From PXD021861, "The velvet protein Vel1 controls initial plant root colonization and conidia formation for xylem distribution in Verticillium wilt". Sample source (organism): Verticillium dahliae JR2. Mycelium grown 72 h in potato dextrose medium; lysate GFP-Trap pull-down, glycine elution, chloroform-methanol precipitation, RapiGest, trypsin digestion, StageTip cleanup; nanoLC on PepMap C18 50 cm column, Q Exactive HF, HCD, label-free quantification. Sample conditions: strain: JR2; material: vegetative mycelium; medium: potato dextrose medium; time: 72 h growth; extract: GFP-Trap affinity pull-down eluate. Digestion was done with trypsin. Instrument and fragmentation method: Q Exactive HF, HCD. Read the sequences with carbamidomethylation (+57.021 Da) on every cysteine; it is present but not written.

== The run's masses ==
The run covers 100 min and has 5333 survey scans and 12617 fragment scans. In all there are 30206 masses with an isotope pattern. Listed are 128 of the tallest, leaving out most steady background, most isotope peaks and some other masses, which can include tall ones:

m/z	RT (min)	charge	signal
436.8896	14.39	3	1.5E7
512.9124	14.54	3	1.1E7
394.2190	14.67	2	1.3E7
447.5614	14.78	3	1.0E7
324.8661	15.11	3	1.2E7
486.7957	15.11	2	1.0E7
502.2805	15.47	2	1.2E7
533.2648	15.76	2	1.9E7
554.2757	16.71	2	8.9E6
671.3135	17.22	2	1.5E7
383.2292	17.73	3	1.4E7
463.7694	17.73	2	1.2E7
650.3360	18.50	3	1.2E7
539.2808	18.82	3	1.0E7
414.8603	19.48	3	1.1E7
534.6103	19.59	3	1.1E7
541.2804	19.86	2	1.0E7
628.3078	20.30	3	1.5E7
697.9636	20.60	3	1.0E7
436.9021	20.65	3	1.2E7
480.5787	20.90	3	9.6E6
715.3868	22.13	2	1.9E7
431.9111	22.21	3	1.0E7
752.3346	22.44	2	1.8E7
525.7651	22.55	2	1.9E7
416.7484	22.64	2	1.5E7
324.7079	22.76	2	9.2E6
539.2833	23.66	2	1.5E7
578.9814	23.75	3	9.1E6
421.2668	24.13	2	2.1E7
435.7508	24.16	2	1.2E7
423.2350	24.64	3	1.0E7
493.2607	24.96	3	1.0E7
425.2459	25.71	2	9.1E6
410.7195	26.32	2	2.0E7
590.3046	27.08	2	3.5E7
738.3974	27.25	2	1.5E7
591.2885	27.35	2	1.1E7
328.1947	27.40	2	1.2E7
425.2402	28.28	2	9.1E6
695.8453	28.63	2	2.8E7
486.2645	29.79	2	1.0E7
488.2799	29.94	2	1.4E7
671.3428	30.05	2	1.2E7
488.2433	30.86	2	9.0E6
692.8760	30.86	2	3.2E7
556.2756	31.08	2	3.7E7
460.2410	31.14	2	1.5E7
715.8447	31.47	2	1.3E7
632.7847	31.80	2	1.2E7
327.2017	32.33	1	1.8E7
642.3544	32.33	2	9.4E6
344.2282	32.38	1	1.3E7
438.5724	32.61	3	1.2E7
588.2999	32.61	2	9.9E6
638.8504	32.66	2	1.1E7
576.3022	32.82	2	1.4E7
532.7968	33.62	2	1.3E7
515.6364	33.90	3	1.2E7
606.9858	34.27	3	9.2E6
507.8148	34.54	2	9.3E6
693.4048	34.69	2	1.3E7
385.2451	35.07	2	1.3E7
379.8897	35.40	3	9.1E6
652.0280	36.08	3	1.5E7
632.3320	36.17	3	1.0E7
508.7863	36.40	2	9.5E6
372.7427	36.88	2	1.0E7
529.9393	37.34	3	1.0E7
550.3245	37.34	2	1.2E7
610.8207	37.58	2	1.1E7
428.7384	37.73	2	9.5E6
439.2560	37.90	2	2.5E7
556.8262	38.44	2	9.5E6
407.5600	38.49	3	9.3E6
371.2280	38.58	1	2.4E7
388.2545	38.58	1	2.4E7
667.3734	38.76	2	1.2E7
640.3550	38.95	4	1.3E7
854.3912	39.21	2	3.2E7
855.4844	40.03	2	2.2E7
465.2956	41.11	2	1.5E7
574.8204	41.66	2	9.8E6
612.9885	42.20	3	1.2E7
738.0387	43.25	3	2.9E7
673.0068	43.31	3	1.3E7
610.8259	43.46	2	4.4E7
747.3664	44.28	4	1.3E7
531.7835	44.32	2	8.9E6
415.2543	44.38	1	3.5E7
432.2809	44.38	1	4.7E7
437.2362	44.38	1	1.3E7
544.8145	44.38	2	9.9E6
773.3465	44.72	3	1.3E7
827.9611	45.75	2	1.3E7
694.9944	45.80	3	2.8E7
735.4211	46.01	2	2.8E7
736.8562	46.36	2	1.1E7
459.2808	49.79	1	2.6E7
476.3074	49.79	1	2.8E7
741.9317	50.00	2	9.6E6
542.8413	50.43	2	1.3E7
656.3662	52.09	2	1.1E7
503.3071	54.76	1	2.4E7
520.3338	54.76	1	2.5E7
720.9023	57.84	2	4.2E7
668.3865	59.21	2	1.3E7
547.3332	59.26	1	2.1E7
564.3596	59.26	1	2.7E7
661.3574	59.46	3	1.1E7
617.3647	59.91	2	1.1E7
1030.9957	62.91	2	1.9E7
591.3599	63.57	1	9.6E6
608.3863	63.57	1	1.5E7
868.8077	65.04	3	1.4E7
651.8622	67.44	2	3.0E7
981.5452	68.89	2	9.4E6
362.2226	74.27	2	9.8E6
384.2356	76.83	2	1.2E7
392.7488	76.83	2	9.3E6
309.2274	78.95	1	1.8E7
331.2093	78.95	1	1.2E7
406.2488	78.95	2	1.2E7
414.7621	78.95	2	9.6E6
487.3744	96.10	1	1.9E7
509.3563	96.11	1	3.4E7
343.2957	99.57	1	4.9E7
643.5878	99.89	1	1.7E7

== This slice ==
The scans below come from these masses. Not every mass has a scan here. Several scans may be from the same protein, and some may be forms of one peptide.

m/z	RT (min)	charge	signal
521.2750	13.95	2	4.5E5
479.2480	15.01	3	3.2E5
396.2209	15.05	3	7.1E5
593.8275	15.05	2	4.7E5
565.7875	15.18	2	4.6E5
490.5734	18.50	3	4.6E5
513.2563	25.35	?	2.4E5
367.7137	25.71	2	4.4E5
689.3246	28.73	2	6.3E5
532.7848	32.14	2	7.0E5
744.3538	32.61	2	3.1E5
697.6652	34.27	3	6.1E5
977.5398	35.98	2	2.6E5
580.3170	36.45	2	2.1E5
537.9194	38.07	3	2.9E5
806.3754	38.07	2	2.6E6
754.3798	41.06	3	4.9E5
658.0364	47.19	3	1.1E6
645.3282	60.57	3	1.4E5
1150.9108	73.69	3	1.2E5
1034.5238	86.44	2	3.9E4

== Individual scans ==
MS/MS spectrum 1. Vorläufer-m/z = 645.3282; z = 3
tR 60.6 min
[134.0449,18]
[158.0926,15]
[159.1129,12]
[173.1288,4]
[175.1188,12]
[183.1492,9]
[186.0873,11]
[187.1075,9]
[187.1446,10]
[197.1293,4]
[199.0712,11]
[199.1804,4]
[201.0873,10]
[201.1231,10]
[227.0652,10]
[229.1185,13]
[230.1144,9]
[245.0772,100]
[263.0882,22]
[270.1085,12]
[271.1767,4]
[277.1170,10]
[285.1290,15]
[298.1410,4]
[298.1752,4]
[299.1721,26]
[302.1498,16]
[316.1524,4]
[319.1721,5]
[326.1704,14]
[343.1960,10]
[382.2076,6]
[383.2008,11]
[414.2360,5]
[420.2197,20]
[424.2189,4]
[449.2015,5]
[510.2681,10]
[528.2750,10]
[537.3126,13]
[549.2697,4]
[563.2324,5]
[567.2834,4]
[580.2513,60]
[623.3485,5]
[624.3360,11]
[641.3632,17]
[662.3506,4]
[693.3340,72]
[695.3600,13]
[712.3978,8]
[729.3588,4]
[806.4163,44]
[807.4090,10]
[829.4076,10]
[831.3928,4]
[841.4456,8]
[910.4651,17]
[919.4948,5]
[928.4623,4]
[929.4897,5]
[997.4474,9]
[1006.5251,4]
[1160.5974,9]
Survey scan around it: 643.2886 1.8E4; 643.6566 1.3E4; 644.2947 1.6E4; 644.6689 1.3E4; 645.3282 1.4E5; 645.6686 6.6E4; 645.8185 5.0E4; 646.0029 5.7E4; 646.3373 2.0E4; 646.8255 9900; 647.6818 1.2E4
Fragment ions:
  158.0926 y1-NH3
  175.1188 y1
  270.1085 int(DGP)
  298.1752 int(PSI)
  302.1498 b3-H2O
  319.1721 y3
  326.1704 int(PLD)
  420.2197 y4
  449.2015 b4
  580.2513 y5
  693.3340 y6
  806.4163 y7
  831.3928 b8
  919.4948 y8
  997.4474 b10-H2O
  1006.5251 y9
  1160.5974 y11
Interpretation: ATFEPLDGPSIIICTSGR (99%)

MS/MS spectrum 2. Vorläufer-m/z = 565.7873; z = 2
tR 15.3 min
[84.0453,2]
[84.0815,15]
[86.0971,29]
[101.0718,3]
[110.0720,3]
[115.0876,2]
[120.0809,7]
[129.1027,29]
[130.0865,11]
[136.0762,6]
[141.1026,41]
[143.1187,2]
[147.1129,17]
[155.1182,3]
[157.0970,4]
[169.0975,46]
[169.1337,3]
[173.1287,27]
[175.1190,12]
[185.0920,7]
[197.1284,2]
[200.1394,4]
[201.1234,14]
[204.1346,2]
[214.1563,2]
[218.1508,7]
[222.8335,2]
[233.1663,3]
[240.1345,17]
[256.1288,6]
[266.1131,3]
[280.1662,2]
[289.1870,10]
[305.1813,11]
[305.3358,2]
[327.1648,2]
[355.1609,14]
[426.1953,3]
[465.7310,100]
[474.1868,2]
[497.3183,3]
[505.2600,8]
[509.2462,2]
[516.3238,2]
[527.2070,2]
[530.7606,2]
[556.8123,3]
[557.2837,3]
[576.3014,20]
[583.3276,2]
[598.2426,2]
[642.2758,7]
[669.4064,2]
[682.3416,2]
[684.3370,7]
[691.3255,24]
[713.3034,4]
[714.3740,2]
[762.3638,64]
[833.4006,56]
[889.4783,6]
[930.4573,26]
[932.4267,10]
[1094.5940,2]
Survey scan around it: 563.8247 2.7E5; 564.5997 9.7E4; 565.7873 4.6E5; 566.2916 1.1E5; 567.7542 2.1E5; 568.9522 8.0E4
Fragment ions:
  84.0453 imm E-H2O
  84.0815 imm K-NH3
  86.0971 imm L/I
  129.1027 y1-H2O
  130.0865 y1-NH3
  141.1026 int(PA-CO)
  147.1129 y1
  157.0970 int(SP-CO)
  169.0975 int(PA)
  173.1287 a2
  185.0920 int(SP)
  200.1394 y2-H2O
  201.1234 b2
  218.1508 y2
  240.1345 int(PAA)
  256.1288 int(SPA)
  280.1662 b3-H2O
  289.1870 y3
  327.1648 int(SPAA)
  355.1609 int(PAAD)
  426.1953 int(PAADA)
  465.7310 y10(2+)
  505.2600 y5
  509.2462 y11(2+)
  576.3014 y6
  691.3255 y7
  762.3638 y8
  833.4006 y9
  930.4573 y10
Interpretation: LSPAADASEAAK (99%)

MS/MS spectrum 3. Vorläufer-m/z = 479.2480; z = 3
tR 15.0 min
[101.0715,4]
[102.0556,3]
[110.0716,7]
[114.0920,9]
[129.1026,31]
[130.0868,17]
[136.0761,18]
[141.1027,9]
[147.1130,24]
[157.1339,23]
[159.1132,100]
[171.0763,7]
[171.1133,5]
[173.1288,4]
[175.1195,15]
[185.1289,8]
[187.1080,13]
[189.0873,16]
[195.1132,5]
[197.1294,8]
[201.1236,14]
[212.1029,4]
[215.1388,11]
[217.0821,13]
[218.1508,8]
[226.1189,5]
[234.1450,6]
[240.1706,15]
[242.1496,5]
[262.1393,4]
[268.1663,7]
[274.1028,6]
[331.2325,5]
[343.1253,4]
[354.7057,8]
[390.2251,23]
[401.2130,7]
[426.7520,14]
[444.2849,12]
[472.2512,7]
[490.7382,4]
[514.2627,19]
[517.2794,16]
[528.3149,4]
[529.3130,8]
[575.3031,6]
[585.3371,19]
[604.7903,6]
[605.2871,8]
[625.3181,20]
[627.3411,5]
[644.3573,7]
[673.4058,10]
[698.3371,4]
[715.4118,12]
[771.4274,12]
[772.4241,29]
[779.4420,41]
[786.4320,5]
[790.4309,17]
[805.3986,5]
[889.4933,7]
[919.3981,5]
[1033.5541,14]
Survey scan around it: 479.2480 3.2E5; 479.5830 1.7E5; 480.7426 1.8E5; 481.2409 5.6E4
Fragment ions:
  102.0556 imm E
  129.1026 y1-H2O
  130.0868 y1-NH3
  147.1130 y1
  159.1132 a2
  187.1080 b2
  201.1236 y2-NH3
  218.1508 y2
  274.1028 int(SEG)
  331.2325 y3
  517.2794 y10(2+)
  575.3031 y5
  625.3181 y12(2+)
  772.4241 y7-H2O
  790.4309 y7
  889.4933 y8
  1033.5541 y10
Interpretation: SVSEGSVSKEDLAK (99%)

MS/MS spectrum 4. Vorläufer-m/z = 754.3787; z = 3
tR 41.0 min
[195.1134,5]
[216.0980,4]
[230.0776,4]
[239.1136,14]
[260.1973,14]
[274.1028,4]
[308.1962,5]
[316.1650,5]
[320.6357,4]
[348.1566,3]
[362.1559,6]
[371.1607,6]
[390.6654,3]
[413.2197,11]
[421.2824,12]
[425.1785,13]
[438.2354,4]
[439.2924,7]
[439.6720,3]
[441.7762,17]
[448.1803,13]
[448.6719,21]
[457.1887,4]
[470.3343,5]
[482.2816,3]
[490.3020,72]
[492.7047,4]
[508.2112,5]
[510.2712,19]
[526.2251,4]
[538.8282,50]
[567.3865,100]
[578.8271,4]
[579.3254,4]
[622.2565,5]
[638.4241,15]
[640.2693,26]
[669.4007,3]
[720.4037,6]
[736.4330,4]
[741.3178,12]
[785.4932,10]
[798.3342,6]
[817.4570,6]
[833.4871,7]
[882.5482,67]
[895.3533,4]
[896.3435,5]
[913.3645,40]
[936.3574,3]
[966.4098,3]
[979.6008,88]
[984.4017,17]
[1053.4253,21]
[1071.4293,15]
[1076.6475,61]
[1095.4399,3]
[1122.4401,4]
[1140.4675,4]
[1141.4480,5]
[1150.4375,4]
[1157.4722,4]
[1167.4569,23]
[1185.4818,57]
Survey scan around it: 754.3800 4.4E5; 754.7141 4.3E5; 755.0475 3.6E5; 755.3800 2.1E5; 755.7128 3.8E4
Fragment ions:
  195.1134 int(PP)
  216.0980 int(TN)
  239.1136 b2
  260.1973 y2
  274.1028 int(TGD)
  308.1962 int(PPI)
  316.1650 int(PFA)
  320.6357 b6(2+)
  362.1559 b7-H2O(2+)
  371.1607 b7(2+)
  390.6654 b8-H2O(2+)
  413.2197 int(PPFA)
  421.2824 int(PPIL)
  425.1785 b4
  441.7762 y8(2+)
  448.1803 b9-H2O(2+)
  448.6719 b9-NH3(2+)
  457.1887 b9(2+)
  470.3343 y4
  490.3020 y9(2+)
  492.7047 b10(2+)
  508.2112 b5-H2O
  510.2712 int(PPPFA)
  526.2251 b5
  538.8282 y10(2+)
  567.3865 y5
  622.2565 b6-H2O
  638.4241 y6
  640.2693 b6
  741.3178 b7
  785.4932 y7
  798.3342 b8
  882.5482 y8
  895.3533 b9-H2O
  896.3435 b9-NH3
  913.3645 b9
  979.6008 y9
  984.4017 b10
  1053.4253 b11-H2O
  1071.4293 b11
  1076.6475 y10
  1167.4569 b12-H2O
  1185.4818 b12
Interpretation: HTADTNTGDASNPPPFAPPILK (99%)

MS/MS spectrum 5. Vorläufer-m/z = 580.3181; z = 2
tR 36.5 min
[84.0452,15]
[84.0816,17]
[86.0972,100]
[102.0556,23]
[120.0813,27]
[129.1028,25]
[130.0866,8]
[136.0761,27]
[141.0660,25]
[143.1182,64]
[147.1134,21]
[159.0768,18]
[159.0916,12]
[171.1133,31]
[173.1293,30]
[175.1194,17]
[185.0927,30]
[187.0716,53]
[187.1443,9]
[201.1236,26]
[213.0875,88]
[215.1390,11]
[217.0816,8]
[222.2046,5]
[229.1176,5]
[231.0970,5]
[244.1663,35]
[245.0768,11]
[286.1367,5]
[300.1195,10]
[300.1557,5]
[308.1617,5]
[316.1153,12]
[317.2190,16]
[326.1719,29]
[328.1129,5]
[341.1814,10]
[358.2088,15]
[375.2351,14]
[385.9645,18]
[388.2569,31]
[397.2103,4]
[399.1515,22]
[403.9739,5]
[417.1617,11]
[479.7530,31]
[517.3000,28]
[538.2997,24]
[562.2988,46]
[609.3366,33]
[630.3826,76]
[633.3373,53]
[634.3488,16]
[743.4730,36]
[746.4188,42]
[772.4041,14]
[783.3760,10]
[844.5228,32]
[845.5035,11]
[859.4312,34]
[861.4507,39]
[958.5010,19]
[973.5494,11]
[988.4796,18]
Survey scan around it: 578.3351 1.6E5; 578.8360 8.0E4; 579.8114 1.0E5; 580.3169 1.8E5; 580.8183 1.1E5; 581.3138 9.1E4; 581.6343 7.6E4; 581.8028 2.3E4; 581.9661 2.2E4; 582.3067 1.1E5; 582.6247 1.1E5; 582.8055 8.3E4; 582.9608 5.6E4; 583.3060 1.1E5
Fragment ions:
  84.0452 imm E-H2O
  84.0816 imm K-NH3
  86.0972 imm L/I
  102.0556 imm E
  129.1028 y1-H2O
  130.0866 y1-NH3
  147.1134 y1
  159.0768 a2
  187.0716 b2
  316.1153 b3
  317.2190 y3
  388.2569 y4
  399.1515 b4-H2O
  417.1617 b4
  517.3000 y5
  630.3826 y6
  743.4730 y7
  844.5228 y8
  973.5494 y9
Interpretation: ADETILEAGLK (99%)

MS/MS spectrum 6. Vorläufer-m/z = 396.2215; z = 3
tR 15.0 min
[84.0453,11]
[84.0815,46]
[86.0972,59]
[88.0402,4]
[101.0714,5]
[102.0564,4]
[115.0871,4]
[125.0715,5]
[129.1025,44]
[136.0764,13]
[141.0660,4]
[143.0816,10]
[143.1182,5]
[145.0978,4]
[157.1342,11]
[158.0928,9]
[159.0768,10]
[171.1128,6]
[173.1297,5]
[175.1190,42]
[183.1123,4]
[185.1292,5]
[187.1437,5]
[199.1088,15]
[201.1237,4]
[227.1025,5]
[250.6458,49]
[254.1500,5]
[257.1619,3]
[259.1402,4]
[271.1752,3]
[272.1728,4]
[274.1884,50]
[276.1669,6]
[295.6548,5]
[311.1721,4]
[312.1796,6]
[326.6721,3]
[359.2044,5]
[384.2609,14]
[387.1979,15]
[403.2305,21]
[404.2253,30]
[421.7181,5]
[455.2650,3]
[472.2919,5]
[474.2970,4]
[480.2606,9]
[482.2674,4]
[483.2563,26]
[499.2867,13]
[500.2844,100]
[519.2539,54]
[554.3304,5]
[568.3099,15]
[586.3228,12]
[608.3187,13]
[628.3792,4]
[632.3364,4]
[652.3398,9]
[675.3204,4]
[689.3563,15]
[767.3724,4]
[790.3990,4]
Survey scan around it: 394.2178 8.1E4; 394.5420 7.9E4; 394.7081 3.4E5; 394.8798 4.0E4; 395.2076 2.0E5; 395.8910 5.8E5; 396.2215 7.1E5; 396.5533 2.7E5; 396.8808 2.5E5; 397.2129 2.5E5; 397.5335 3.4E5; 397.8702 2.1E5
Fragment ions:
  84.0453 imm E-H2O
  84.0815 imm K-NH3
  86.0972 imm L/I
  88.0402 imm D
  102.0564 imm E
  115.0871 int(AA-CO)
  143.0816 int(AA)
  157.1342 int(AL-CO)
  158.0928 y1-NH3
  171.1128 int(TP-CO)
  175.1190 y1
  183.1123 b2-NH3
  185.1292 int(AL)
  199.1088 int(TP)
  227.1025 int(PE)
  250.6458 y4(2+)
  254.1500 b3-NH3
  257.1619 y2-NH3
  271.1752 b3
  274.1884 y2
  384.2609 b4
  403.2305 y3
  482.2674 b5-NH3
  483.2563 y4-NH3
  499.2867 b5
  500.2844 y4
  568.3099 b6-H2O
  586.3228 b6
Interpretation: KAALDSTPEVR (99%)

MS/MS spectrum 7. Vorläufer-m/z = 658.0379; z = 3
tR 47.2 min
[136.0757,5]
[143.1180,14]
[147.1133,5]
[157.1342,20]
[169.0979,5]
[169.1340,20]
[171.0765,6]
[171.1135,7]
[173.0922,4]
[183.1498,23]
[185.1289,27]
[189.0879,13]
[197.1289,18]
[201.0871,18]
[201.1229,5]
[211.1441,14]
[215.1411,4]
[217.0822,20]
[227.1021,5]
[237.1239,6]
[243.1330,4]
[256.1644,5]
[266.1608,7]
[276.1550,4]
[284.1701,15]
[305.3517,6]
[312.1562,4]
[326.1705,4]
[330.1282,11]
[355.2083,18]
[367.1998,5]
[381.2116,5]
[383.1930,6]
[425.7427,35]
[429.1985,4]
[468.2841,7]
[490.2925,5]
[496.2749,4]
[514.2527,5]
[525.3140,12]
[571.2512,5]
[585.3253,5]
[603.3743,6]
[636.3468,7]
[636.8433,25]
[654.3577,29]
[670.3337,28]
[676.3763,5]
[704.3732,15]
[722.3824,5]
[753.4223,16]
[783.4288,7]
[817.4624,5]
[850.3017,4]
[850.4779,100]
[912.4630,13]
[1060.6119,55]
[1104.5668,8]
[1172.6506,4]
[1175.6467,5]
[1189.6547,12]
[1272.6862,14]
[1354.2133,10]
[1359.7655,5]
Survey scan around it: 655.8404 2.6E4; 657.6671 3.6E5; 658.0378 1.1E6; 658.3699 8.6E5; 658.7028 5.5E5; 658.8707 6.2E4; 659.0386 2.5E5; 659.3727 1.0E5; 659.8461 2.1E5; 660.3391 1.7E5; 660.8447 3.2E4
Fragment ions:
  143.1180 int(GI-CO)
  147.1133 y1
  157.1342 a2
  169.1340 int(PV-CO)
  171.1135 int(GI)
  173.0922 int(AE-CO)
  183.1498 int(PL-CO)
  185.1289 b2
  197.1289 int(PV)
  201.0871 int(AE)
  211.1441 int(PL)
  227.1021 int(EP)
  243.1330 int(IE)
  256.1644 b3
  266.1608 y2-H2O
  284.1701 y2
  326.1705 int(PVE)
  330.1282 int(AEE)
  355.2083 y3
  367.1998 b4-H2O
  383.1930 int(PVEG)
  425.7427 y8(2+)
  429.1985 int(AEEV)
  468.2841 y4
  496.2749 int(PVEGI)
  514.2527 b5
  525.3140 y5
  636.3468 y6-H2O
  654.3577 y6
  670.3337 b7
  753.4223 y7
  783.4288 b8
  850.4779 y8
  912.4630 b9
  1060.6119 y10
  1172.6506 y11-NH3
  1189.6547 y11
  1359.7655 y13
Interpretation: LAAEEVGIEPLPVEGIAHK (90%)

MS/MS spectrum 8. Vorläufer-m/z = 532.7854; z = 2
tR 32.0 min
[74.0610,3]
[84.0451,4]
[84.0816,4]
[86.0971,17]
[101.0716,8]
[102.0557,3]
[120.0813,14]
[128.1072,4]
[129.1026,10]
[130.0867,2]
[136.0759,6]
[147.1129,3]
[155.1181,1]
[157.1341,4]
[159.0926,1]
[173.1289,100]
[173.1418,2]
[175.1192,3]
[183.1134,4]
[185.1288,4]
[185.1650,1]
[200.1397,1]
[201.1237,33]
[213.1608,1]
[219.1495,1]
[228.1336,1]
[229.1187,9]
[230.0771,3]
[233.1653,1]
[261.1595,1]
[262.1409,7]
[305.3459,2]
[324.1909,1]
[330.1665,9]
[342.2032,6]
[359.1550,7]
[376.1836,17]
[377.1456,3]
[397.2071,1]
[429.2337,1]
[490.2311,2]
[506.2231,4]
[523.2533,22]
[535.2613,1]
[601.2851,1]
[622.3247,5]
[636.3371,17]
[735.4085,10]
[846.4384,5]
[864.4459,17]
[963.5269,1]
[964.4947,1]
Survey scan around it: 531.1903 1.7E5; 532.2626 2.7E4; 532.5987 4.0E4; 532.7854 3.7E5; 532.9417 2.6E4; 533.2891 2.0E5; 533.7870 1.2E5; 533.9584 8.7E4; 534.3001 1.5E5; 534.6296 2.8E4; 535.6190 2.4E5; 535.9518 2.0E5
Fragment ions:
  74.0610 a1
  84.0451 imm E-H2O
  84.0816 imm K-NH3
  86.0971 imm L/I
  102.0557 imm E
  120.0813 imm F
  129.1026 y1-H2O
  130.0867 y1-NH3
  147.1129 y1
  173.1289 a2
  183.1134 b2-H2O
  185.1650 int(VL-CO)
  201.1237 b2
  213.1608 int(VL)
  229.1187 int(VE)
  230.0771 int(ND)
  233.1653 int(LF-CO)
  261.1595 int(LF)
  262.1409 y2
  324.1909 int(EVL-H2O)
  330.1665 b3
  342.2032 int(EVL)
  359.1550 y3-NH3
  376.1836 y3
  377.1456 int(FND)
  429.2337 b4
  490.2311 int(LFND)
  506.2231 y4-NH3
  523.2533 y4
  636.3371 y5
  735.4085 y6
  846.4384 y7-H2O
  864.4459 y7
  963.5269 y8
Interpretation: TVEVLFNDK (99%)

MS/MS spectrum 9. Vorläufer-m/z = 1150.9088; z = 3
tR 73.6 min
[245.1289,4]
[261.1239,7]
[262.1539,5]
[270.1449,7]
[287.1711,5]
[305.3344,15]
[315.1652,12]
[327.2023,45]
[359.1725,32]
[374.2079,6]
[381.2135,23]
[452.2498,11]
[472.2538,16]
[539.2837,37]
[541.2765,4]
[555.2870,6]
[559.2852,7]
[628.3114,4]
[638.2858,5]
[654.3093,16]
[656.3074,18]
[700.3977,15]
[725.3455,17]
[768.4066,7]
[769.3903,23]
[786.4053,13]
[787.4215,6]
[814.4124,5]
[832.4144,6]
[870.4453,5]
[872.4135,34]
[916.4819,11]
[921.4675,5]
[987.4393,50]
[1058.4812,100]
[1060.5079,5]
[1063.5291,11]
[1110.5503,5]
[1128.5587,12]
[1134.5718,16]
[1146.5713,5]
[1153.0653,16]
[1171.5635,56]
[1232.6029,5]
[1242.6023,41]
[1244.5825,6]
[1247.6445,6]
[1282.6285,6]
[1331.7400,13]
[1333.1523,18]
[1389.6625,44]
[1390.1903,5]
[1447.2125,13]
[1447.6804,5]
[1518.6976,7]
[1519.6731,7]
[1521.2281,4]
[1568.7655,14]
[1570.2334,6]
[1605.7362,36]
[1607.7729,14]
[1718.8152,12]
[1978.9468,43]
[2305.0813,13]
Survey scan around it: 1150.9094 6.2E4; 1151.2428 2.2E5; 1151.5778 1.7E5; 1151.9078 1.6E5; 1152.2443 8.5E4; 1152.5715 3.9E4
Fragment ions:
  245.1289 int(PF)
  261.1239 int(PY)
  270.1449 y5(2+)
  287.1711 a4
  315.1652 b4
  327.2023 int(PTK)
  359.1725 int(PFN)
  374.2079 int(PYL)
  381.2135 y3
  452.2498 y4
  472.2538 int(PFNL)
  539.2837 y5
  541.2765 b6-H2O
  559.2852 b6
  654.3093 y6
  656.3074 b7-NH3
  700.3977 int(PTKPYL)
  725.3455 y7
  768.4066 b8-H2O
  769.3903 b8-NH3
  786.4053 b8
  870.4453 b9-NH3
  872.4135 y8
  987.4393 y9
  1058.4812 y10
  1128.5587 b12-H2O
  1146.5713 b12
  1153.0653 y21(2+)
  1171.5635 y11
  1242.6023 y12
  1282.6285 y24(2+)
  1333.1523 y25(2+)
  1389.6625 y13
  1390.1903 b27-H2O(2+)
  1518.6976 y14
  1568.7655 y29(2+)
  1605.7362 y15
  1718.8152 y16
  1978.9468 y18
Interpretation: GLGSPFNLTTSAPTKPYLSEFAIADFADSAYAK (99%)

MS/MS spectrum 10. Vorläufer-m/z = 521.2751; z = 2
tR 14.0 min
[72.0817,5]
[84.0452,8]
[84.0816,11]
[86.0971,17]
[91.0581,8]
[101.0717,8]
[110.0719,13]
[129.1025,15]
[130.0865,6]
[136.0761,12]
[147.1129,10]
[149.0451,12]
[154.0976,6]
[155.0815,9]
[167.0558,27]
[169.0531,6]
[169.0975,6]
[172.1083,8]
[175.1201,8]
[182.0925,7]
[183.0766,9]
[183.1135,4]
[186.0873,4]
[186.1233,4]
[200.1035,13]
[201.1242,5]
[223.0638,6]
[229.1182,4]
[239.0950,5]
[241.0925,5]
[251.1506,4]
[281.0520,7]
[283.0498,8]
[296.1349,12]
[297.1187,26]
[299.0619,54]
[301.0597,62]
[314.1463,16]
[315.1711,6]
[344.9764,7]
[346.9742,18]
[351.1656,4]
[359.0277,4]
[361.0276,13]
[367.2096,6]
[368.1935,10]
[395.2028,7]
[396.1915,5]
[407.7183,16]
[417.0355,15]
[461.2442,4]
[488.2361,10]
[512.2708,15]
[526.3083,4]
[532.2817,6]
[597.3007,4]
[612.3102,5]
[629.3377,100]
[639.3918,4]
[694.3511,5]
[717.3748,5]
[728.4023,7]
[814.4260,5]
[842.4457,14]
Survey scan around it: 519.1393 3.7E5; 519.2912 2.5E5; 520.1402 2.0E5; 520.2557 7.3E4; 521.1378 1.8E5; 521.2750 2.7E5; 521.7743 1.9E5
Fragment ions:
  72.0817 imm V
  84.0452 imm Q-NH3
  101.0717 a1
  172.1083 a2
  175.1201 y1
  182.0925 b2-H2O
  183.0766 b2-NH3
  186.0873 int(GGA)
  200.1035 b2
  296.1349 b3-H2O
  297.1187 b3-NH3
  314.1463 b3
  315.1711 y7(2+)
  395.2028 b4-H2O
  396.1915 b4-NH3
  461.2442 y5
  512.2708 precursor-H2O(2+)
  532.2817 y6
  612.3102 y7-NH3
  629.3377 y7
  728.4023 y8
  842.4457 y9
Interpretation: QANVPATGGAR (99%)

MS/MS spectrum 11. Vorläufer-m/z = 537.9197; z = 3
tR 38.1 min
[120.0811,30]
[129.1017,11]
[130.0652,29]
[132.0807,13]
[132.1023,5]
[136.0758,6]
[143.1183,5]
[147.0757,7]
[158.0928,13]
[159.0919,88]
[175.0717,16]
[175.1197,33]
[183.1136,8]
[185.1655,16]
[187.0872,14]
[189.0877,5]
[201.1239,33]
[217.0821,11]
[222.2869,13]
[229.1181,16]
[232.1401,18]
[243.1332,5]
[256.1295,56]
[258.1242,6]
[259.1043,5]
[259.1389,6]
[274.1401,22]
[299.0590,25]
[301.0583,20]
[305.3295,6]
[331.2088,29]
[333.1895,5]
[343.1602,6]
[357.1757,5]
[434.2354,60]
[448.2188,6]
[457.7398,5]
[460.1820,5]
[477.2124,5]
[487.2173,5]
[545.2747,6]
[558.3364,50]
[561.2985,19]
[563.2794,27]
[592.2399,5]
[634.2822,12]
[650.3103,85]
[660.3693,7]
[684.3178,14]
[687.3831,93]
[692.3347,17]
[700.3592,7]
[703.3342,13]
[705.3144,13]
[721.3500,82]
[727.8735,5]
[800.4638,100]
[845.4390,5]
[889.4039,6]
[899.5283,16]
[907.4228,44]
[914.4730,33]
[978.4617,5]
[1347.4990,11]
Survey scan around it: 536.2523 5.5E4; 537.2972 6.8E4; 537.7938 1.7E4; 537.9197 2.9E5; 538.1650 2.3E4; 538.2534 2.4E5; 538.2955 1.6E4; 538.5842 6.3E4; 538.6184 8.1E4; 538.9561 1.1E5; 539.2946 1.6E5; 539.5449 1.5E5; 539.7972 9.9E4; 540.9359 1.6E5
Fragment ions:
  120.0811 imm F
  158.0928 y1-NH3
  159.0919 imm W
  175.1197 y1
  189.0877 int(SE-CO)
  201.1239 a2
  217.0821 int(SE)
  229.1181 b2
  258.1242 int(AW)
  259.1043 int(SGN)
  259.1389 y2-NH3
  434.2354 y4
  487.2173 b5
  545.2747 y5-H2O
  563.2794 y5
  634.2822 b6
  650.3103 y6
  703.3342 y7-H2O
  705.3144 b7
  721.3500 y7
  889.4039 y8-H2O
  907.4228 y8
  978.4617 y9
Interpretation: LDSGNFAWASEGTTR (99%)

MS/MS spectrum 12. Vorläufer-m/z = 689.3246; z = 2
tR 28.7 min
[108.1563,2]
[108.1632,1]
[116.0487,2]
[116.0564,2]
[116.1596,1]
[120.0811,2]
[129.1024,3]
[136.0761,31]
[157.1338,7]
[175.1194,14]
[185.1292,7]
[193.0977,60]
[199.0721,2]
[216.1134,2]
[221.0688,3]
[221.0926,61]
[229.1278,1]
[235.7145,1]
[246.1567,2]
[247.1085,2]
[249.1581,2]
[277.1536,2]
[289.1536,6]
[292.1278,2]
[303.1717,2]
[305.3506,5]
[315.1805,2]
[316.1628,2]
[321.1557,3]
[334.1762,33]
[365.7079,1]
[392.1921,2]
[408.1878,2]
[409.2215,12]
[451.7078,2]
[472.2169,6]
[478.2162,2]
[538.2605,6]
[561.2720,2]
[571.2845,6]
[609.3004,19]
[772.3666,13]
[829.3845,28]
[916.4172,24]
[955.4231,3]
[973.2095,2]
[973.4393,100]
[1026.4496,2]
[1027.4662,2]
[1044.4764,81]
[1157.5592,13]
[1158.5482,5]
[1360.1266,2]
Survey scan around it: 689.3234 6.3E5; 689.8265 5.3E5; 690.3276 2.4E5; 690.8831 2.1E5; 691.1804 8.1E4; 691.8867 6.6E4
Fragment ions:
  136.0761 imm Y
  157.1338 int(LA-CO)
  175.1194 y1
  185.1292 int(LA)
  193.0977 a2
  221.0926 b2
  229.1278 y2-NH3
  246.1567 y2
  249.1581 int(YL-CO)
  277.1536 int(YL)
  292.1278 int(GYA)
  316.1628 b3-H2O
  334.1762 b3
  392.1921 y3-NH3
  409.2215 y3
  478.2162 y9-H2O(2+)
  538.2605 y4
  609.3004 y5
  772.3666 y6
  829.3845 y7
  916.4172 y8
  955.4231 y9-H2O
  973.4393 y9
  1044.4764 y10
  1157.5592 y11
Interpretation: GYLAGSGYAEYAR (99%)

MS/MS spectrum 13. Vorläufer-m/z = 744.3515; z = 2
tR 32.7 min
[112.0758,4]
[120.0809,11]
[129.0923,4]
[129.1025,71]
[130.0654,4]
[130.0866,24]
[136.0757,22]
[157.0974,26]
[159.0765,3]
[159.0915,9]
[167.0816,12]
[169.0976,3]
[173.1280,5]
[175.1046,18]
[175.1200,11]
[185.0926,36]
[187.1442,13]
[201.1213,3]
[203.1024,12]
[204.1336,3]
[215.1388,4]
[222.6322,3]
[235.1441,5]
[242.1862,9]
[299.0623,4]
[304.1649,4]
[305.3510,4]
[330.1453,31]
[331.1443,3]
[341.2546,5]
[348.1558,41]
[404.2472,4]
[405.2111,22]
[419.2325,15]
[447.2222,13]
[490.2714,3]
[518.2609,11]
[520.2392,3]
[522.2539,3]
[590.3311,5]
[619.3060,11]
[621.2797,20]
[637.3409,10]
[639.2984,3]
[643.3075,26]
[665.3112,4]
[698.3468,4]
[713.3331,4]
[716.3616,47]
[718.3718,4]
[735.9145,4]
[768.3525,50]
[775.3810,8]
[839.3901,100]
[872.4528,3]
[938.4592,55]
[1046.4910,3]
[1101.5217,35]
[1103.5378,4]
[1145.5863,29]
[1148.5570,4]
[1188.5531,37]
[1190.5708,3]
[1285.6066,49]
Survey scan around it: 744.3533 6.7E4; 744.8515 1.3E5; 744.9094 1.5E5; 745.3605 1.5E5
Fragment ions: none made
Interpretation: not identified

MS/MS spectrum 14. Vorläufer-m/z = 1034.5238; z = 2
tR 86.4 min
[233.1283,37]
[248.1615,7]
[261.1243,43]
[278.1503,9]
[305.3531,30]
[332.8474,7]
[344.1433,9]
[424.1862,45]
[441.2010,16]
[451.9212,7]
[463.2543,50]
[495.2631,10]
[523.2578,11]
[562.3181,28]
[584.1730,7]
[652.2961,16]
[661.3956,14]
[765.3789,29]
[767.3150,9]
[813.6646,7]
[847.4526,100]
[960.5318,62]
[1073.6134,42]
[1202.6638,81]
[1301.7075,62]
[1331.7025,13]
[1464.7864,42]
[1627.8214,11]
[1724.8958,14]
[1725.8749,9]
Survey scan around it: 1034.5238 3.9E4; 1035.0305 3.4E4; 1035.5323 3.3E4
Fragment ions:
  233.1283 int(PY-CO)
  248.1615 y2
  261.1243 int(PY)
  344.1433 b3
  424.1862 int(PYY)
  441.2010 b4
  463.2543 y4
  562.3181 y5
  652.2961 int(PYYVE)
  661.3956 y6
  765.3789 int(PYYVEL)
  767.3150 b6
  847.4526 y8
  960.5318 y9
  1073.6134 y10
  1202.6638 y11
  1301.7075 y12
  1464.7864 y13
  1724.8958 y15
Interpretation: DDLPYYVELLGEVVSQTK (90%)

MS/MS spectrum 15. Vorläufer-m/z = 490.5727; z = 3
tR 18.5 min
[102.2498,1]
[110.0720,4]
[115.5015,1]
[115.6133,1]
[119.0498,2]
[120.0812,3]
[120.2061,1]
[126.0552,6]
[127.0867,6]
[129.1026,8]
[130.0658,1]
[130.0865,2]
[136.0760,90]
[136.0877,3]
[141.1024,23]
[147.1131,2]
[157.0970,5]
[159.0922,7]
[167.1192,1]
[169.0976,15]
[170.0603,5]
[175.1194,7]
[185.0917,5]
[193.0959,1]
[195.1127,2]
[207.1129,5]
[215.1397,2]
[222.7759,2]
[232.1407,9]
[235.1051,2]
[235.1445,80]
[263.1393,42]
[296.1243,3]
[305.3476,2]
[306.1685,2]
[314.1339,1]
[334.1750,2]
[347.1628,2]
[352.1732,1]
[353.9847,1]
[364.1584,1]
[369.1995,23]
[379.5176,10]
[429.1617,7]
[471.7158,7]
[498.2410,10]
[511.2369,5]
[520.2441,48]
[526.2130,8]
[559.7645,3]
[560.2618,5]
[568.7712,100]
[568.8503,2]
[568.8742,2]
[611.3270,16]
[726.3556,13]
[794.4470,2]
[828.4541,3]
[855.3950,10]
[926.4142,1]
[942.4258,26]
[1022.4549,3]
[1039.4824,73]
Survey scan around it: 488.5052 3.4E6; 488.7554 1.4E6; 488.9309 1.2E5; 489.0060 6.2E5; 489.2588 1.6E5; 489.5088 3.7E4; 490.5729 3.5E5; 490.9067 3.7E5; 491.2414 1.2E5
Fragment ions:
  110.0720 imm H
  136.0760 imm Y
  141.1024 int(AP-CO)
  157.0970 int(PS-CO)
  167.1192 int(PP-CO)
  169.0976 int(AP)
  175.1194 y1
  185.0917 int(PS)
  195.1127 int(PP)
  232.1407 y2
  235.1445 a2
  263.1393 b2
  296.1243 int(PSE-H2O)
  306.1685 y5(2+)
  314.1339 int(PSE)
  334.1750 b3
  352.1732 y3-NH3
  369.1995 y3
  379.5176 y10(3+)
  429.1617 int(PSED)
  471.7158 y8(2+)
  498.2410 y4
  511.2369 y9-H2O(2+)
  520.2441 y9(2+)
  526.2130 int(PPSED)
  559.7645 y10-H2O(2+)
  560.2618 y10-NH3(2+)
  568.7712 y10(2+)
  611.3270 y5
  726.3556 y6
  855.3950 y7
  942.4258 y8
  1022.4549 y9-NH3
  1039.4824 y9
Interpretation: VYAPPSEDIEHGR (99%)

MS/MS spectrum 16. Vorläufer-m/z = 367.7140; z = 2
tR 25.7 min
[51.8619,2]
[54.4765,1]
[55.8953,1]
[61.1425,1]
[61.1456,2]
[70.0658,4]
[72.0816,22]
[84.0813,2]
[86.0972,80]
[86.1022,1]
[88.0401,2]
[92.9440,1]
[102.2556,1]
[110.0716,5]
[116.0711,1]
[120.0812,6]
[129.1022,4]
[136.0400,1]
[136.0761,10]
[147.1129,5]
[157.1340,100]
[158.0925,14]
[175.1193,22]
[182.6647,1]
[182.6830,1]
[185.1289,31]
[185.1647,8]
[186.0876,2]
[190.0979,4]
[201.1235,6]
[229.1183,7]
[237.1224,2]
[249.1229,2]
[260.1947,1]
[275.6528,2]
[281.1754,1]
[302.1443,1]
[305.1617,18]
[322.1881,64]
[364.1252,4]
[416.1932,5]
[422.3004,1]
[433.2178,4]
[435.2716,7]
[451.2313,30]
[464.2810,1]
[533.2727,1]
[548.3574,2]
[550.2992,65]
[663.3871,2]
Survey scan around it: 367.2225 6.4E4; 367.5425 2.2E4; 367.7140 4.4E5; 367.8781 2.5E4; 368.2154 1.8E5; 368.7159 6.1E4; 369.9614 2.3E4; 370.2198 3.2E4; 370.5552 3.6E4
Fragment ions:
  84.0813 imm K-NH3
  86.0972 imm L/I
  120.0812 imm F
  129.1022 y1-H2O
  147.1129 y1
  157.1340 a2
  185.1289 b2
  201.1235 y2-NH3
  275.6528 y5(2+)
  533.2727 y5-NH3
  550.2992 y5
  663.3871 y6
Interpretation: AIQFGAK (60%)

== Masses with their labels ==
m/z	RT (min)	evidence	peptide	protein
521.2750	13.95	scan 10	QANVPATGGAR	Mitochondrial acidic protein MAM33 (A0A2J8C1J4)
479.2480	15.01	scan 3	SVSEGSVSKEDLAK	Cytochrome b-c1 complex subunit 2, mitochondrial (A0A2J8D2Q4)
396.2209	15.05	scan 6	KAALDSTPEVR	Hyaluronan/mRNA-binding protein domain-containing protein (A0A2J8E6J3)
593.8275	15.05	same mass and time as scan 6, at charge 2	KAALDSTPEVR	Hyaluronan/mRNA-binding protein domain-containing protein (A0A2J8E6J3)
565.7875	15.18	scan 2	LSPAADASEAAK	GrpE protein homolog (A0A2J8EMD9)
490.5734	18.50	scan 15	VYAPPSEDIEHGR	Aminopeptidase (A0AA45AK47)
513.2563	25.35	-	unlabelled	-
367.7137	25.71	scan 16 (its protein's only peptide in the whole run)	AIQFGAK (uncertain)	Glutamine amidotransferase type-2 domain-containing protein (A0AA45AJG3), if the peptide is right (rests on one peptide)
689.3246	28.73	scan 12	GYLAGSGYAEYAR	Phosphoribosylaminoimidazole-succinocarboxamide synthase (A0A2J8C7T3)
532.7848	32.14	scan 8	TVEVLFNDK	Aminopeptidase (A0AA45AK47)
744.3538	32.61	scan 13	unlabelled	-
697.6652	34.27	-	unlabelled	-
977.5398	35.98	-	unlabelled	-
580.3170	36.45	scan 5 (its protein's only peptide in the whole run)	ADETILEAGLK	UBX domain-containing protein (A0AA45AL26) (rests on one peptide)
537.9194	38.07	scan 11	LDSGNFAWASEGTTR	40S ribosomal protein S8 (A0A444RKI7)
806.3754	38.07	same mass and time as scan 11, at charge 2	LDSGNFAWASEGTTR	40S ribosomal protein S8 (A0A444RKI7)
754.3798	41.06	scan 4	HTADTNTGDASNPPPFAPPILK	Glutathione S-transferase (A0A2J8C1I6)
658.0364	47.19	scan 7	LAAEEVGIEPLPVEGIAHK	Lysine--tRNA ligase (A0A2J8CAE0)
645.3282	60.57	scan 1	ATFEPLDGPSIIICTSGR	Mannose-6-phosphate isomerase (A0AA44WH07)
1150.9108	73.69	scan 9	GLGSPFNLTTSAPTKPYLSEFAIADFADSAYAK	Cytochrome b-c1 complex subunit 2, mitochondrial (A0A2J8D2Q4)
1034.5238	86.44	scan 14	DDLPYYVELLGEVVSQTK	Cytochrome b-c1 complex subunit 2, mitochondrial (A0A2J8D2Q4)

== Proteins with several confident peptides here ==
- Scans 3, 9 and 14: 3 peptides of Cytochrome b-c1 complex subunit 2, mitochondrial (BJF96_g4910, A0A2J8D2Q4). These scans cover residues 126-143, 184-216 and 361-374 of its 458 residues.
- Scans 8 and 15: 2 peptides of Aminopeptidase (BJF96_g7534, A0AA45AK47). These scans cover residues 309-321 and 370-378 of its 948 residues.